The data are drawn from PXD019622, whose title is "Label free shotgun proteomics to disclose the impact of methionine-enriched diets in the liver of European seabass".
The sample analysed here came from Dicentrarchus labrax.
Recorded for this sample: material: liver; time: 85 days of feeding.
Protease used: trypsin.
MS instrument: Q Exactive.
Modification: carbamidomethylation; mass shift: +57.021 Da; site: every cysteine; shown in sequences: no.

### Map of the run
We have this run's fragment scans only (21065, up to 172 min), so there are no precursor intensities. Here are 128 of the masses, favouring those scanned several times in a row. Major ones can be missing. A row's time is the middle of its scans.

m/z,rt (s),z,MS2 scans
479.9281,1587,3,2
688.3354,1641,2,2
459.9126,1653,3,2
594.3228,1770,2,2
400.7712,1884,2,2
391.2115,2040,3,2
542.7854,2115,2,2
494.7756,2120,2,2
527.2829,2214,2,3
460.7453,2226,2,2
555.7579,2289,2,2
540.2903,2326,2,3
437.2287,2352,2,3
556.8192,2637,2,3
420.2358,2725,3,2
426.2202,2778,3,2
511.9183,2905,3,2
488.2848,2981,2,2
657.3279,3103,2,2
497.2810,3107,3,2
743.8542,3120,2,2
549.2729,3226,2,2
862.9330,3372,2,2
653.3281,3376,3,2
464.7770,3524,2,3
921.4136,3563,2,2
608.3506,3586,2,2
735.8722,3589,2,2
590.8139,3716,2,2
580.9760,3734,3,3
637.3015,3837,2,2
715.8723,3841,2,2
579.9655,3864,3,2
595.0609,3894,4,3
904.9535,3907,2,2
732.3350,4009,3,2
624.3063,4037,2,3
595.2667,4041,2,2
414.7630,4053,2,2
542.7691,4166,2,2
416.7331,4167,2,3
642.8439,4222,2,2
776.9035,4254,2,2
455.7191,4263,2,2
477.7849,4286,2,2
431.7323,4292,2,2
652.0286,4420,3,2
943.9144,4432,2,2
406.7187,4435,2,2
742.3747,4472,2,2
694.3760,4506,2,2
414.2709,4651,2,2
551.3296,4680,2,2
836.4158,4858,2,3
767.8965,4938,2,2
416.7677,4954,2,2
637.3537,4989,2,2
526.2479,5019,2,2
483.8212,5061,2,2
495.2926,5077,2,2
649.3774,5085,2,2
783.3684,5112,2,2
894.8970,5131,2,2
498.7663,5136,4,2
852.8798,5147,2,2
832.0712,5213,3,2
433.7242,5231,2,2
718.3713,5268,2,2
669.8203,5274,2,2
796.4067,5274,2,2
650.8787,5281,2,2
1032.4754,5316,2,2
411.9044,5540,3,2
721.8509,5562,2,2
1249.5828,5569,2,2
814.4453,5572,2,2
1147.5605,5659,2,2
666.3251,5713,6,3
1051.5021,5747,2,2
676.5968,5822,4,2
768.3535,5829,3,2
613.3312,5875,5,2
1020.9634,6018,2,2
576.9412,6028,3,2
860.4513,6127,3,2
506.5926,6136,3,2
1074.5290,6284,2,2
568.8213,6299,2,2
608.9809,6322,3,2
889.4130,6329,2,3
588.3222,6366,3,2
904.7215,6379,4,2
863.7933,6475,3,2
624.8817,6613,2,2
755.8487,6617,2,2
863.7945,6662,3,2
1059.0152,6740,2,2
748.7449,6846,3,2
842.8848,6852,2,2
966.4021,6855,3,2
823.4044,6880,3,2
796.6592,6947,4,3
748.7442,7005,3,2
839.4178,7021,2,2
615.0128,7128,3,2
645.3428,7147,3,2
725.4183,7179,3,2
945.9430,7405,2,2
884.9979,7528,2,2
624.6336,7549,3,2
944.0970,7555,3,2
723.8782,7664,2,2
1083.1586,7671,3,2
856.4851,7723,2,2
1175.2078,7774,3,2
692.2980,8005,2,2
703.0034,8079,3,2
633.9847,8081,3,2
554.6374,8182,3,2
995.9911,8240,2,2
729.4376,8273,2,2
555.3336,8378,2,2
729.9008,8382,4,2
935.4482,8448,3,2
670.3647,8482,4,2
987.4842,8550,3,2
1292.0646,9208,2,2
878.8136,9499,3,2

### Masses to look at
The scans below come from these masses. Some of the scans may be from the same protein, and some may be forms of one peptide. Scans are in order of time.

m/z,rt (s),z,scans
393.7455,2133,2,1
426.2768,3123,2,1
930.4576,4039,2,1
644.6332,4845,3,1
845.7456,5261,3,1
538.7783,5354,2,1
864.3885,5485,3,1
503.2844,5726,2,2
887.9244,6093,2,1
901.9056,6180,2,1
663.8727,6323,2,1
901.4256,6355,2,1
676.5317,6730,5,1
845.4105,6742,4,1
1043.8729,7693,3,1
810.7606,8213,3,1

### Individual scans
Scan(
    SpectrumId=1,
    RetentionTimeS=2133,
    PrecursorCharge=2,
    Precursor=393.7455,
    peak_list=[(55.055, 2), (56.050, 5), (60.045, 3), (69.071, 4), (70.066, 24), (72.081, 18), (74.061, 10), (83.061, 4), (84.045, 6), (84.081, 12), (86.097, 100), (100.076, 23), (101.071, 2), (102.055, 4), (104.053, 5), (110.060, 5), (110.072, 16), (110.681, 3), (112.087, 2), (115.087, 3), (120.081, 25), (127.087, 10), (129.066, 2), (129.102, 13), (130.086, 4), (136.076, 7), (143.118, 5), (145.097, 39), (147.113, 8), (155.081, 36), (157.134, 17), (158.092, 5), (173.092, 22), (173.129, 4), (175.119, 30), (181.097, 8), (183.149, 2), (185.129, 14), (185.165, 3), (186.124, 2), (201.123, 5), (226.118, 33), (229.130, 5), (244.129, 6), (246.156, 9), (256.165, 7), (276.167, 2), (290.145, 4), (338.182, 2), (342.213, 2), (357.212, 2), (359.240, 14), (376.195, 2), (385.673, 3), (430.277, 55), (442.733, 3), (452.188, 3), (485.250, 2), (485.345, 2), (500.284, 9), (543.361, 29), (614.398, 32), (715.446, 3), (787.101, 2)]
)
Best hit: ATALALAR [secure, 99%]
Protein: Dicarbonyl/L-xylulose reductase (A0A8C4HM25)
Annotation: imm L/I = 86.097, y4 = 430.277, a2 = 145.097, b2-H2O = 155.081, b3-H2O = 226.118, y6 = 614.398, y1 = 175.119, y5 = 543.361, b2 = 173.092, internal AL-CO = 157.134, internal AL = 185.129, y3 = 359.240, imm T = 74.061, y2 = 246.156, internal ALA = 256.165, b3 = 244.129, y1-NH3 = 158.092, y2-NH3 = 229.130, y7 = 715.446, b4 = 357.212, y3-NH3 = 342.213, imm R-NH3 = 112.087

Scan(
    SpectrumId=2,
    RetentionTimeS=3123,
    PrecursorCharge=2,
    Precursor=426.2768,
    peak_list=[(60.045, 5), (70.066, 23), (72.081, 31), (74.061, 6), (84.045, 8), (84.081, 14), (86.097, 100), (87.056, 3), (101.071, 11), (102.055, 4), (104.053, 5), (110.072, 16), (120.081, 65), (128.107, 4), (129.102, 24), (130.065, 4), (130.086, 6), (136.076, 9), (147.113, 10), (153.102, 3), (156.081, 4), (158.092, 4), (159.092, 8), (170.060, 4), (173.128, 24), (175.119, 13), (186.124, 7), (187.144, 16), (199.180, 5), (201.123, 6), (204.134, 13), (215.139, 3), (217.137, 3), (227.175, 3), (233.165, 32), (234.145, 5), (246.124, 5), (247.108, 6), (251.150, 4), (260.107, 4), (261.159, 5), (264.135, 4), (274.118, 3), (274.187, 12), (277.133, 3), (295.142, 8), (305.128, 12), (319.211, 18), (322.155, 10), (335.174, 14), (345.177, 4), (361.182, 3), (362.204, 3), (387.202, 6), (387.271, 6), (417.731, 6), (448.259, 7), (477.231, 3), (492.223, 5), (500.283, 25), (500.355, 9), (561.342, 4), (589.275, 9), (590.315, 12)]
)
Best hit: HITLIVR [probable, 95%]
Protein: ubiquitinyl hydrolase 1 (usp9, A0A8C4GNU2)
Annotation: imm L/I = 86.097, imm V = 72.081, imm H = 110.072, y1 = 175.119, y2 = 274.187, y4 = 500.355, y3 = 387.271, imm T = 74.061, y1-NH3 = 158.092, b2 = 251.150

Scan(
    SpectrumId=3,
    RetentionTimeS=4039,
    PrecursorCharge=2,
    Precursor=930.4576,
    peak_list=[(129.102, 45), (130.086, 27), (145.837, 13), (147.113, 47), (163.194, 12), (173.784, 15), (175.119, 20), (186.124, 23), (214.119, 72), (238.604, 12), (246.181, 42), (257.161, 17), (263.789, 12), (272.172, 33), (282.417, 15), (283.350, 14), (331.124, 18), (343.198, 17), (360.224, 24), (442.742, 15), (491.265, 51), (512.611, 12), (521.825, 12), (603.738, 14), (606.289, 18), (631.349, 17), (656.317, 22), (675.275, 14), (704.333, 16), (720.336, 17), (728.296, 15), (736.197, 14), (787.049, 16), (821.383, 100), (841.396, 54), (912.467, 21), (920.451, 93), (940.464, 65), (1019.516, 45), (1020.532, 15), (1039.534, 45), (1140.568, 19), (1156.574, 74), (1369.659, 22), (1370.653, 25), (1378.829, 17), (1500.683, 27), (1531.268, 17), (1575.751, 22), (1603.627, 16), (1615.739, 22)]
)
Best hit: GGVASGFQHVVTNDMNVK [secure, 99%]
Protein: Macrophage-capping protein (A0A8C4ELK4)
Annotation: y7 = 821.383, y8 = 920.451, y10 = 1156.574, b3 = 214.119, b10 = 940.464, b9 = 841.396, y4 = 491.265, y1 = 147.113, y9 = 1019.516, y1-H2O = 129.102, b11 = 1039.534, y2 = 246.181, y1-NH3 = 130.086, b15 = 1500.683, b14 iso1 = 1370.653, y3 = 360.224, a3 = 186.124, b14 = 1369.659, y14 = 1575.751, a10 = 912.467, b12 = 1140.568, internal TND = 331.124, y5 = 606.289, y6 = 720.336, y3-NH3 = 343.198, b8 = 704.333

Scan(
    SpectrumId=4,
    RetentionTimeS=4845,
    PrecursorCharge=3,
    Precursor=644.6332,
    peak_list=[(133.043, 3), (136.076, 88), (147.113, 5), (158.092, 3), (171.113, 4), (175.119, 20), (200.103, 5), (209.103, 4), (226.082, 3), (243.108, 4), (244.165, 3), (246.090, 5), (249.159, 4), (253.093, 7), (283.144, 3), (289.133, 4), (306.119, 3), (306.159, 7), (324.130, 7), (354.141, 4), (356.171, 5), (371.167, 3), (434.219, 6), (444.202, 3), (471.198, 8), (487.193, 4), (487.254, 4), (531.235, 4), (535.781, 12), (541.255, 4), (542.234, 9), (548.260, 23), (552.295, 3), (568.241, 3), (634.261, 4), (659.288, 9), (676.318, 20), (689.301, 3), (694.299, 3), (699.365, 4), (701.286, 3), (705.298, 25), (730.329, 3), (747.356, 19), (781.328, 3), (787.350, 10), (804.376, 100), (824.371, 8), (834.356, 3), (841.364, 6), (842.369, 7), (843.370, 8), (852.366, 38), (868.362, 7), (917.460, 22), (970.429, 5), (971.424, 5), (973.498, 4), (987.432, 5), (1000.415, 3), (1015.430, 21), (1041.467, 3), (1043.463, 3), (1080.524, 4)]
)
Best hit: FAHDAYFYLGAQNQMR [secure, 99%]
Protein: Tetratricopeptide repeat protein 38 (ttc38, A0A8P4K8A1)
Annotation: y7 = 804.376, imm Y = 136.076, b7 = 852.366, b6 = 705.298, y4 = 548.260, y8 = 917.460, b8 = 1015.430, y1 = 175.119, y5 = 676.318, y6 = 747.356, y7-NH3 = 787.350, b5 = 542.234, y5-NH3 = 659.288, b4 = 471.198, a7 = 824.371, y2 = 306.159, internal HD = 253.093, internal AHD = 324.130, y3 = 434.219, a8 = 987.432, internal AQ = 200.103, b3 = 356.171, internal AH = 209.103, y4-NH3 = 531.235, internal LG = 171.113, y2-NH3 = 289.133, internal QN = 243.108, internal HDAY = 487.193, y9 = 1080.524, y1-NH3 = 158.092, b7-H2O = 834.356, internal QNQ = 371.167, y6-NH3 = 730.329

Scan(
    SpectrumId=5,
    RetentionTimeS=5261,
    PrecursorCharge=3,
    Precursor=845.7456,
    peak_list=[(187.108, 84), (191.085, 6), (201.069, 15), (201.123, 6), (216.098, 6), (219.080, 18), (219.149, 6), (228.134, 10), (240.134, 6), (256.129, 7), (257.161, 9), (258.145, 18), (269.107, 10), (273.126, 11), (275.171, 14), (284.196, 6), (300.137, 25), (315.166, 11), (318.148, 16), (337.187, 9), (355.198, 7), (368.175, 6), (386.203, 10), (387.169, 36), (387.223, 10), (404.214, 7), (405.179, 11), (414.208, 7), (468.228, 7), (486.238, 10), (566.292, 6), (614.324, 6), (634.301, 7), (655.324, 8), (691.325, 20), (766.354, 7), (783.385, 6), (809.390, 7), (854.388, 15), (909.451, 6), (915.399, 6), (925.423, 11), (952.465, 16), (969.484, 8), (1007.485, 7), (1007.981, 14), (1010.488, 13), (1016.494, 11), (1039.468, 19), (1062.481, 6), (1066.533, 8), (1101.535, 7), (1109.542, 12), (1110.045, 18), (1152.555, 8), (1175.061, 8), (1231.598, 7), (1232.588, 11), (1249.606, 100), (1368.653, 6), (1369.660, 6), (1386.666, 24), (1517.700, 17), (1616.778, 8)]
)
Best hit: SVMSVQSSLVMHPINAYGTEEQK [secure, 99%]
Protein: Glutaryl-CoA dehydrogenase, mitochondrial (LOC127355965, A0A8C4NQ09)
Annotation: y11 = 1249.606, b2 = 187.108, b4-H2O = 387.169, b3-H2O = 300.137, y12 = 1386.666, y6 = 691.325, y9 = 1039.468, internal MS = 219.080, y20++ iso1 = 1110.045, y2-NH3 = 258.145, y13 = 1517.700, b3 = 318.148, y17++ = 952.465, y7 = 854.388, internal MS-H2O = 201.069, y2 = 275.171, y18-NH3++ = 1007.981, y20++ = 1109.542, y8 = 925.423, b4 = 405.179, y11-NH3 = 1232.588, y18++ = 1016.494, internal SVQ = 315.166, y3-H2O = 386.203, b5-H2O = 486.238, internal SSLV = 387.223, internal VQ = 228.134, internal MH = 269.107, y2-H2O = 257.161, y21++ = 1175.061, y14 = 1616.778, y10 = 1152.555, y18-H2O++ = 1007.485, y11-H2O = 1231.598, y3 = 404.214, y5 = 634.301, internal VMH = 368.175, y12-H2O iso1 = 1369.660, internal QS = 216.098, internal MS-CO = 191.085, internal SL = 201.123, y12-H2O = 1368.653

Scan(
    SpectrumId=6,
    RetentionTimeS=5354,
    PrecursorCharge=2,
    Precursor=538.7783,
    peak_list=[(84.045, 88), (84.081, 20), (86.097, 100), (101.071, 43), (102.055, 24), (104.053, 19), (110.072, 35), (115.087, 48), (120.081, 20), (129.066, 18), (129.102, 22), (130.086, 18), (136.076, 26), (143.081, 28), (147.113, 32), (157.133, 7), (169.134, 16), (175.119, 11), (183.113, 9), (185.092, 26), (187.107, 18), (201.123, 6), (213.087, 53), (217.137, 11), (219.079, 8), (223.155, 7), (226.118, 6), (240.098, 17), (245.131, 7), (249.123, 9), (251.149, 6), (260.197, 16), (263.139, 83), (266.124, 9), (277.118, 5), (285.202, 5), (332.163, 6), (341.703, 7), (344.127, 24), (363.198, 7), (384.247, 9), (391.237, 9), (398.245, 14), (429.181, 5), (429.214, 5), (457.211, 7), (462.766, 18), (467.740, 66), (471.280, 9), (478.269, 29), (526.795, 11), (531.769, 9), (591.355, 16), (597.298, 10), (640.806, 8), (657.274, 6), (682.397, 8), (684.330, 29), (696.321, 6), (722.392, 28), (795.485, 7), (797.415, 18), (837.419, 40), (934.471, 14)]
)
Best hit: AAPDMISMLK [secure, 99%]
Protein: a variant or close relative of Glutaryl-CoA dehydrogenase, mitochondrial (LOC127355965, A0A8C4NQ09)
Annotation: imm L/I = 86.097, y8++ = 467.740, a2 = 115.087, y7 = 837.419, y1 = 147.113, y4 = 478.269, b2 = 143.081, y6 = 722.392, internal PDM = 344.127, y1-H2O = 129.102, imm K-NH3 = 84.081, imm M = 104.053, y1-NH3 = 130.086, y5 = 591.355, y2 = 260.197, y8 = 934.471, y3 = 391.237, internal PDMI = 457.211, internal MIS = 332.163

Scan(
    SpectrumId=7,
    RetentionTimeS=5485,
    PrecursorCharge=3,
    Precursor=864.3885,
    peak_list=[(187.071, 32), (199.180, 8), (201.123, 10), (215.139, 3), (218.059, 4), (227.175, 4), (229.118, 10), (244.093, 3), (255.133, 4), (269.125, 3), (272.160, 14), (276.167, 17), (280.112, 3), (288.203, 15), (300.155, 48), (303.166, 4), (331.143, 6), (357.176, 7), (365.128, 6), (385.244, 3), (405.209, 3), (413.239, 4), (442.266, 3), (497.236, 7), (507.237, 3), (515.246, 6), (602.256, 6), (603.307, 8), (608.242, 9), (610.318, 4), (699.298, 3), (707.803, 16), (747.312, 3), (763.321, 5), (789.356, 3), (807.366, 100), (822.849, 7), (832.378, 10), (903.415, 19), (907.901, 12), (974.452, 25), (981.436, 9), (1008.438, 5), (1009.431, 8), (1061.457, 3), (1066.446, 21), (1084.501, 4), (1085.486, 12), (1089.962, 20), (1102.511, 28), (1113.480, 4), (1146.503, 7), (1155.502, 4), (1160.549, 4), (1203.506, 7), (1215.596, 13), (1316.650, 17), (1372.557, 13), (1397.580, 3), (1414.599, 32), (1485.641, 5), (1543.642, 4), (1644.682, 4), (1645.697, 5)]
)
Best hit: GEILGCFGLTEPNHGSDPSSMETR [secure, 99%]
Protein: Glutaryl-CoA dehydrogenase, mitochondrial (LOC127355965, A0A8C4NQ09)
Annotation: y7 = 807.366, b3 = 300.155, y13 = 1414.599, b2 = 187.071, y10 = 1066.446, y20++ = 1089.962, y2 = 276.167, y13++ = 707.803, a3 = 272.160, y17++ = 907.901, y18++ = 981.436, internal PNHGSD = 608.242, internal IL-CO = 199.180, y9 = 1009.431, y21++ = 1146.503, y11 = 1203.506, y15++ = 822.849, internal LGC = 331.143, internal GCF = 365.128, y11++ = 602.256, y14-H2O++ = 763.321, y15 iso1 = 1645.697, y15 = 1644.682, internal GC = 218.059, y14 = 1543.642, b4 = 413.239, internal IL = 227.175, y19++ = 1061.457, y3 = 405.209, y13-NH3 = 1397.580, y7-H2O = 789.356, internal LT = 215.139, a4 = 385.244

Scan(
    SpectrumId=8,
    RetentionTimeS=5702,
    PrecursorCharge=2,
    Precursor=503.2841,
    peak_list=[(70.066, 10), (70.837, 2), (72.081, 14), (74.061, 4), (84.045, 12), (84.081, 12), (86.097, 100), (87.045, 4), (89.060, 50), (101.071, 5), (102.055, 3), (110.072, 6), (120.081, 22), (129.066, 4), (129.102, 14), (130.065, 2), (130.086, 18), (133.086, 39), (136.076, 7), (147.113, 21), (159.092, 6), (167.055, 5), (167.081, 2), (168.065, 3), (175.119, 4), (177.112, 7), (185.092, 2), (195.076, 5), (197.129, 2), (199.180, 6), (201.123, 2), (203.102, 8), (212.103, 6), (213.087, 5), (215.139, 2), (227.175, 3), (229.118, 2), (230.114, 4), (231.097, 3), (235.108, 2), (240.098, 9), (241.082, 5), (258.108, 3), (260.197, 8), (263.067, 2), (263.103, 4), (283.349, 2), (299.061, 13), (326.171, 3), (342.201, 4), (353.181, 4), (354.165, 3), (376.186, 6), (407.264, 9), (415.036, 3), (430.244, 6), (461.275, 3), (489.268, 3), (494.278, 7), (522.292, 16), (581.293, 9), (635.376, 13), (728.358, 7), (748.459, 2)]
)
Best hit: QEIIDFIK [secure, 99%]
Protein: Geranylgeranyl transferase type-2 subunit beta (rabggtb, A0A8C4ITZ9)
Annotation: imm L/I = 86.097, imm F = 120.081, y1 = 147.113, y1-NH3 = 130.086, y4 = 522.292, y1-H2O = 129.102, y5 = 635.376, imm K-NH3 = 84.081, imm E-H2O = 84.045, b5-H2O = 581.293, b2-H2O = 240.098, y3 = 407.264, y2 = 260.197, b6-H2O = 728.358, precursor-H2O++ = 494.278, internal IDF = 376.186, internal II-CO = 199.180, a1 = 101.071, b2-NH3 = 241.082, b3-H2O = 353.181, internal IID = 342.201, a2 = 230.114, internal DF = 263.103, b2 = 258.108, imm E = 102.055, internal II = 227.175, b3-NH3 = 354.165, internal IIDF = 489.268, internal ID = 229.118, y6 = 748.459, internal DF-CO = 235.108, internal ID-CO = 201.123

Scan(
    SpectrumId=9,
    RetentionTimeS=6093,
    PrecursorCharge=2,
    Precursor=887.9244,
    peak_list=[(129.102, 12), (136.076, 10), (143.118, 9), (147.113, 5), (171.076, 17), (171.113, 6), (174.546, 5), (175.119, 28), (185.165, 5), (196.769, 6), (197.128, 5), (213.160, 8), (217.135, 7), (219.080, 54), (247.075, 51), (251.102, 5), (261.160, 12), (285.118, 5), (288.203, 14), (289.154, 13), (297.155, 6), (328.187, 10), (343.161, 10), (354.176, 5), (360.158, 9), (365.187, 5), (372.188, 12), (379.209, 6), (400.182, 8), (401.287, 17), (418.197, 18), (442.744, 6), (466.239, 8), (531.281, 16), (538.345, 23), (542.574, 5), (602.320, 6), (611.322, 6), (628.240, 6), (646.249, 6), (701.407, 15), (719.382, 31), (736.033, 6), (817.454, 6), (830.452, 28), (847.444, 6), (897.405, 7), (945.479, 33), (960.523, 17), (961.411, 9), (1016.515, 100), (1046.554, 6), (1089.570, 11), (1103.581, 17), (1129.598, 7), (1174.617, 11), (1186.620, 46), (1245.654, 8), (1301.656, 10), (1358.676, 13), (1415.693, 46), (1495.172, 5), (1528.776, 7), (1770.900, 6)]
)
Best hit: DMLGGN[Deamidated]GIADEYHIIR [secure, 99%]
Protein: Glutaryl-CoA dehydrogenase, mitochondrial (LOC127355965, A0A8C4NQ09)
Annotation: y8 = 1016.515, a2 = 219.080, b2 = 247.075, y10 = 1186.620, y13 = 1415.693, y7 = 945.479, y6 = 830.452, y1 = 175.119, y4 = 538.345, y3 = 401.287, y5 = 701.407, y2 = 288.203, y12 = 1358.676, internal LGGN[Deamidated] = 343.161, y11 = 1301.656, imm Y = 136.076, b3 = 360.158, internal LG-CO = 143.118, y9 = 1129.598, y14 = 1528.776, b7 = 646.249, b7-H2O = 628.240, internal LG = 171.113

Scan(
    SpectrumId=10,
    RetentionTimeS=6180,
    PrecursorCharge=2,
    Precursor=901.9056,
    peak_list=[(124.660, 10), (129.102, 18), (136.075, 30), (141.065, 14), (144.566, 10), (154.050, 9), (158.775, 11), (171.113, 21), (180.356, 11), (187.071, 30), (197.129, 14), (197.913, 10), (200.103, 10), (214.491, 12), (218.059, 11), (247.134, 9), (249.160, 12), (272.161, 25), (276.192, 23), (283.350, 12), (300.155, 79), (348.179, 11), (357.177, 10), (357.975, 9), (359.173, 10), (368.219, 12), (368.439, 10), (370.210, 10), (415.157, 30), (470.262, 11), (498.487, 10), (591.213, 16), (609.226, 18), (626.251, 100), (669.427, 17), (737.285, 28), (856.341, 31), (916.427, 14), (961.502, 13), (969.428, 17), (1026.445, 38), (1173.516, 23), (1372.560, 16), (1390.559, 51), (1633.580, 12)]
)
Relative to scan 7, this peptide measures about 788.35 Da lighter. Shared peaks include scan 7's b2 and b3. Moved by the same mass: scan 7's y11 to 415.157 (y4 here), y13 to 626.251 (y6 here), y15 to 856.341 (y8 here).
Best hit: GEILGCFGLTEPNHGSD [secure, 99%]
Protein: Glutaryl-CoA dehydrogenase, mitochondrial (LOC127355965, A0A8C4NQ09)
Annotation: y6 = 626.251, b3 = 300.155, y13 = 1390.559, y10 = 1026.445, y8 = 856.341, b2 = 187.071, y4 = 415.157, y7-H2O = 737.285, a3 = 272.161, y11 = 1173.516, internal LG = 171.113, y6-NH3 = 609.226, y9 = 969.428, y13-H2O = 1372.560, internal GC = 218.059, b5 = 470.262

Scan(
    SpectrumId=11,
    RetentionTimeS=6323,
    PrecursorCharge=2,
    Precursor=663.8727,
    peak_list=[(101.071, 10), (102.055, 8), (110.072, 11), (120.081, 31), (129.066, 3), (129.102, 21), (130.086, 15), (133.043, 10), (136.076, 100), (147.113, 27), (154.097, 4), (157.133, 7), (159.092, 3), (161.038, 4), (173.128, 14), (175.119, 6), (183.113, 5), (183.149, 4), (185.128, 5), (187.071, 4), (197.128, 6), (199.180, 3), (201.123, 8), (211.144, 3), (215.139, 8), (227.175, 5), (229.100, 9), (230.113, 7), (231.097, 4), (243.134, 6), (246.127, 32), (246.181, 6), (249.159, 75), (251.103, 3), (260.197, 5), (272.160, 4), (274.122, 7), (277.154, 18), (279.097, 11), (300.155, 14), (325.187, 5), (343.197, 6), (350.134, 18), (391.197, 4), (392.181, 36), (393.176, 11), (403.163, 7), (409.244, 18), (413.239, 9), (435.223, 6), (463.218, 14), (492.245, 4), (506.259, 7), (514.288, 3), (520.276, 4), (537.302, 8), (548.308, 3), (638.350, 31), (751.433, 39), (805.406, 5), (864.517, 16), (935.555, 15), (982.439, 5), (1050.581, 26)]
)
Best hit: LYDAILTQYVK [probable, 90%]
Protein: Tetratricopeptide repeat protein 38 (ttc38, A0A8P4K8A1)
Annotation: imm Y = 136.076, a2 = 249.159, y6 = 751.433, b3 = 392.181, y5 = 638.350, y1 = 147.113, y9 = 1050.581, y1-H2O = 129.102, y3 = 409.244, b2 = 277.154, internal YDA = 350.134, y7 = 864.517, y1-NH3 = 130.086, y8 = 935.555, b4 = 463.218, internal DAI = 300.155, internal TQY = 393.176, internal YD = 279.097, imm Q = 101.071, internal DAIL = 413.239, internal LT = 215.139, y4 = 537.302, internal TQ = 230.113, internal AI-CO = 157.133, internal LTQY = 506.259, a4 = 435.223, y2 = 246.181, internal LTQ = 343.197, internal LT-H2O = 197.128, internal LTQ-H2O = 325.187, internal AI = 185.128, internal IL = 227.175, internal DA = 187.071, y4-NH3 = 520.276, internal TQYV = 492.245, internal QYV = 391.197, internal IL-CO = 199.180, internal YD-CO = 251.103

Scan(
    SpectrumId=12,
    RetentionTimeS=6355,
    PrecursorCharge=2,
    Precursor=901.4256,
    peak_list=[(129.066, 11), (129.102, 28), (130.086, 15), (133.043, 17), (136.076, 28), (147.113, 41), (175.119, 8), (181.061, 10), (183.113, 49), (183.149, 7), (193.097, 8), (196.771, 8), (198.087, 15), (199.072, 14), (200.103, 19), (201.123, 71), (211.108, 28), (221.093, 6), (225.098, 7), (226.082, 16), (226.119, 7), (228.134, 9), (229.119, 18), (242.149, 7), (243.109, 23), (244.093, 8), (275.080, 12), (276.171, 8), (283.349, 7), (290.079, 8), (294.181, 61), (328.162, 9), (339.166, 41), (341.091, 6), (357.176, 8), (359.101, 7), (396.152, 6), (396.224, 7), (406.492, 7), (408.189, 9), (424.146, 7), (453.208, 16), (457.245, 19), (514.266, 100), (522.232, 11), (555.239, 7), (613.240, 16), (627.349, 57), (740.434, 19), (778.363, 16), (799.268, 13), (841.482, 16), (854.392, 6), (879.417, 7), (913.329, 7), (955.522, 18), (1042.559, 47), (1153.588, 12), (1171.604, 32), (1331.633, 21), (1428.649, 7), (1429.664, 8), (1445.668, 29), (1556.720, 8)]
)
Best hit: EVQNCESNTLLGYFK [secure, 99%]
Protein: Macrophage-capping protein (A0A8C4ELK4)
Annotation: y4 = 514.266, a2 = 201.123, y2 = 294.181, y5 = 627.349, y9 = 1042.559, b3-H2O = 339.166, y1 = 147.113, y10 = 1171.604, y12 = 1445.668, imm Y = 136.076, y1-H2O = 129.102, b2-H2O = 211.108, internal QN = 243.109, y11 = 1331.633, y6 = 740.434, y3 = 457.245, y8 = 955.522, b2 = 229.119, imm C(cam) = 133.043, y7 = 841.482, y13-H2O++ = 778.363, b5-H2O = 613.240, b4-H2O = 453.208, y1-NH3 = 130.086, y10-H2O = 1153.588, internal NC = 275.080, internal VQ = 228.134, internal GY-CO = 193.097, y2-H2O = 276.171, b3 = 357.176, y13-NH3 = 1556.720, y12-NH3 iso1 = 1429.664, internal CE = 290.079, y12-NH3 = 1428.649, internal GY = 221.093

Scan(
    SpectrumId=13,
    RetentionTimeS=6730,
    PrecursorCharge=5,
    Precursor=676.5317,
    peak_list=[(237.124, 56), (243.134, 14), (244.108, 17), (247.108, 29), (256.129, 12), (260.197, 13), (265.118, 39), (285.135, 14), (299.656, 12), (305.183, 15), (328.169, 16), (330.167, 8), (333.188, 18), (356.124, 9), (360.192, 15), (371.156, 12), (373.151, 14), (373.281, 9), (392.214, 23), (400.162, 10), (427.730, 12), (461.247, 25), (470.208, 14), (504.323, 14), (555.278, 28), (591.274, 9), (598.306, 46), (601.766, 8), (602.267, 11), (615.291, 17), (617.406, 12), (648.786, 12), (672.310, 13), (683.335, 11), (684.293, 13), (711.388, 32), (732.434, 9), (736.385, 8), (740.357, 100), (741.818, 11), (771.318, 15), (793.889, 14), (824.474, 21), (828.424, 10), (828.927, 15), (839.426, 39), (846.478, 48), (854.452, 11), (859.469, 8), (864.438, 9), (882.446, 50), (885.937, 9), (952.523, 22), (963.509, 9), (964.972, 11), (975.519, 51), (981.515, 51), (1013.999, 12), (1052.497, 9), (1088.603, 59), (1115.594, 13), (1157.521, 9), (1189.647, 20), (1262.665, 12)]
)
Best hit: FHDFHSPALEDADFDNKPMVLLVGQYSTGK [probable, 90%]
Protein: EH domain-containing protein 1 (ehd1a, A0A8C4GNZ1)
Annotation: y7 = 740.357, y8 = 839.426, y5 = 555.278, y4 = 392.214, internal PMV = 328.169, b6 = 771.318, y3 = 305.183, b2 = 285.135, b8++ = 470.208, b5 = 684.293, internal SPA = 256.129, b11++ = 648.786, y6 = 683.335, b13++ = 741.818, b3 = 400.162, b20++ = 1157.521, b10++ = 591.274, b9 = 1052.497

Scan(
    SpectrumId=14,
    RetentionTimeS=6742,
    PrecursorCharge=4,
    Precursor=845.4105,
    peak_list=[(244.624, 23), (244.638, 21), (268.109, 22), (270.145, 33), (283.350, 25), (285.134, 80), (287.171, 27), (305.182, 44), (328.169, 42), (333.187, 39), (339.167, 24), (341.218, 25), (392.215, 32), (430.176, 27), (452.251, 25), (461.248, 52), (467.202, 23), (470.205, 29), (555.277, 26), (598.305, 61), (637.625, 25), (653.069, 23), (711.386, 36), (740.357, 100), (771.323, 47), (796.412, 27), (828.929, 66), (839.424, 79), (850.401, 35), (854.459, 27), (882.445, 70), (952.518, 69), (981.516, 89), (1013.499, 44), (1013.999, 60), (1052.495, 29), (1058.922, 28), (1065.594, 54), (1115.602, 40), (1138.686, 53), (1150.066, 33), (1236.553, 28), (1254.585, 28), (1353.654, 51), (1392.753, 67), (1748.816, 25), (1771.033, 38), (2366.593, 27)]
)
The same neutral mass as scan 13, in a different charge state and at about the same time. Recurring here: that scan's b6, b8++, b9, y3, y4, y5, y7 and y8.
Best hit: FHDFHSPALEDADFDNKPMVLLVGQYSTGK [probable, 90%]
Protein: EH domain-containing protein 1 (ehd1a, A0A8C4GNZ1)
Annotation: y7 = 740.357, b2 = 285.134, y8 = 839.424, y9 = 952.518, y13 = 1392.753, y10 = 1065.594, b6 = 771.323, y3 = 305.182, internal PMV = 328.169, y4 = 392.215, b9 = 1052.495, b8++ = 470.205, y3-H2O = 287.171, y5 = 555.277

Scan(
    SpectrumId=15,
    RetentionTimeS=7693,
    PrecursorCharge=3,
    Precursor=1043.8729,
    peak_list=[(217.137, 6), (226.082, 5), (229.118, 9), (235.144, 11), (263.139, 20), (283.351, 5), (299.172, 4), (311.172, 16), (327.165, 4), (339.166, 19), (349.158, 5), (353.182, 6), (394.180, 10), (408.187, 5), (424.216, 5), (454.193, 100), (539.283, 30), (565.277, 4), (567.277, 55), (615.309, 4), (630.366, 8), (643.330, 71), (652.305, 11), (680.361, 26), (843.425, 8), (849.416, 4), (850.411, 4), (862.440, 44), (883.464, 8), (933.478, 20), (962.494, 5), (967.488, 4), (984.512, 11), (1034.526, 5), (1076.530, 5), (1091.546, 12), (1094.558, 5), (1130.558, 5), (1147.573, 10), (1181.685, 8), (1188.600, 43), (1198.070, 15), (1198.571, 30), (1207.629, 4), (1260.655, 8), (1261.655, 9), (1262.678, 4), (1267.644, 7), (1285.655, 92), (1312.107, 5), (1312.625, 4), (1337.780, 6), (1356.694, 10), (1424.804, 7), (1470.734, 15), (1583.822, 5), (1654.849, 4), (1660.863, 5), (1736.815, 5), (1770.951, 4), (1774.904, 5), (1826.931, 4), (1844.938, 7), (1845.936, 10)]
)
Best hit: no peptide assigned

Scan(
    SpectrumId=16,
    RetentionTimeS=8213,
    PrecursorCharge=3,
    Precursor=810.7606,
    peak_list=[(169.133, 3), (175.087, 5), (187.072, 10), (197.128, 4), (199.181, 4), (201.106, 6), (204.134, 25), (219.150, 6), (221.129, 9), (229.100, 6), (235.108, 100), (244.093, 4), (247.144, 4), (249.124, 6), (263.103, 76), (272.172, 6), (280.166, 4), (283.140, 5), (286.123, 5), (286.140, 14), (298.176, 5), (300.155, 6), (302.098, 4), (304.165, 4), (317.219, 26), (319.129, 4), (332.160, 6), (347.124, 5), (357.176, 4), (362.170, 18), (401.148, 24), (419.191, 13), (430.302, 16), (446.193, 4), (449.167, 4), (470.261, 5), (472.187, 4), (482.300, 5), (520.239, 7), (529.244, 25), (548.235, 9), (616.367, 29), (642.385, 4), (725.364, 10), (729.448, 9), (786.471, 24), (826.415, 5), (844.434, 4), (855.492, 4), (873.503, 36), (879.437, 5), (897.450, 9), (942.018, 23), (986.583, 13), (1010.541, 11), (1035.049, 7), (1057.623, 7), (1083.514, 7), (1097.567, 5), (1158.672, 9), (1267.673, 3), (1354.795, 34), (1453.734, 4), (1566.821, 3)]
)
Best hit: DFVGEPMGDKPVTALSGIGEILGK [secure, 99%]
Protein: Barrier-to-autointegration factor-like protein (LOC127361246, A0A8P4GFV2)
Annotation: a2 = 235.108, b2 = 263.103, y9 = 873.503, y14 = 1354.795, y6 = 616.367, y3 = 317.219, y2 = 204.134, internal PMGDK = 529.244, y8 = 786.471, internal PMGD = 401.148, y19++ = 942.018, b3 = 362.170, y4 = 430.302, internal VGE = 286.140, y10 = 986.583, b4 = 419.191, internal GE = 187.072, b5 = 548.235, y7 = 729.448, y12 = 1158.672, y21++ = 1035.049, a5 = 520.239, y11 = 1057.623, internal PM = 229.100, internal PM-CO = 201.106, internal FV-CO = 219.150, internal IGE = 300.155, internal PMG = 286.123, internal PVTAL = 482.300, internal PVT = 298.176, internal PV = 197.128, internal FV = 247.144, internal GIGE = 357.176, y9-H2O = 855.492, internal PVT-H2O = 280.166, internal FVG = 304.165, internal PV-CO = 169.133

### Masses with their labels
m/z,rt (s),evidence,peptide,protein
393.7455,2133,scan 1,ATALALAR,Dicarbonyl/L-xylulose reductase (A0A8C4HM25)
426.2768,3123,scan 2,HITLIVR,usp9
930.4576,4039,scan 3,GGVASGFQHVVTNDMNVK,Macrophage-capping protein (A0A8C4ELK4)
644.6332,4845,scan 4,FAHDAYFYLGAQNQMR,ttc38
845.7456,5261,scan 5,SVMSVQSSLVMHPINAYGTEEQK,"Glutaryl-CoA dehydrogenase, mitochondrial (A0A8C4NQ09)"
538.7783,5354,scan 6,AAPDMISMLK,"a variant or close relative of Glutaryl-CoA dehydrogenase, mitochondrial (A0A8C4NQ09)"
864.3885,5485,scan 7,GEILGCFGLTEPNHGSDPSSMETR,"Glutaryl-CoA dehydrogenase, mitochondrial (A0A8C4NQ09)"
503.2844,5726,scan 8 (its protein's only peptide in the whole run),QEIIDFIK,rabggtb (rests on one peptide)
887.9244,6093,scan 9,DMLGGN[Deamidated]GIADEYHIIR,"Glutaryl-CoA dehydrogenase, mitochondrial (A0A8C4NQ09)"
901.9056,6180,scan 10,GEILGCFGLTEPNHGSD,"Glutaryl-CoA dehydrogenase, mitochondrial (A0A8C4NQ09)"
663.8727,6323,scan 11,LYDAILTQYVK,ttc38
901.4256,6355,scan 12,EVQNCESNTLLGYFK,Macrophage-capping protein (A0A8C4ELK4)
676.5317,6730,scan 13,FHDFHSPALEDADFDNKPMVLLVGQYSTGK,ehd1a
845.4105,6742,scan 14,FHDFHSPALEDADFDNKPMVLLVGQYSTGK,ehd1a
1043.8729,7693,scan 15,unknown,-
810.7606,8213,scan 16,DFVGEPMGDKPVTALSGIGEILGK,Barrier-to-autointegration factor-like protein (A0A8P4GFV2)

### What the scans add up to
- Scans 3 and 12: 2 peptides of Macrophage-capping protein (A0A8C4ELK4). These scans cover residues 92-106 and 114-131 of its 727 residues.
- Scans 4 and 11: 2 peptides of Tetratricopeptide repeat protein 38 (ttc38, A0A8P4K8A1). These scans cover residues 29-39 and 146-161 of its 466 residues.
- Scans 5, 6, 7, 9 and 10: 5 peptides of Glutaryl-CoA dehydrogenase, mitochondrial (LOC127355965, A0A8C4NQ09) or of its close relatives.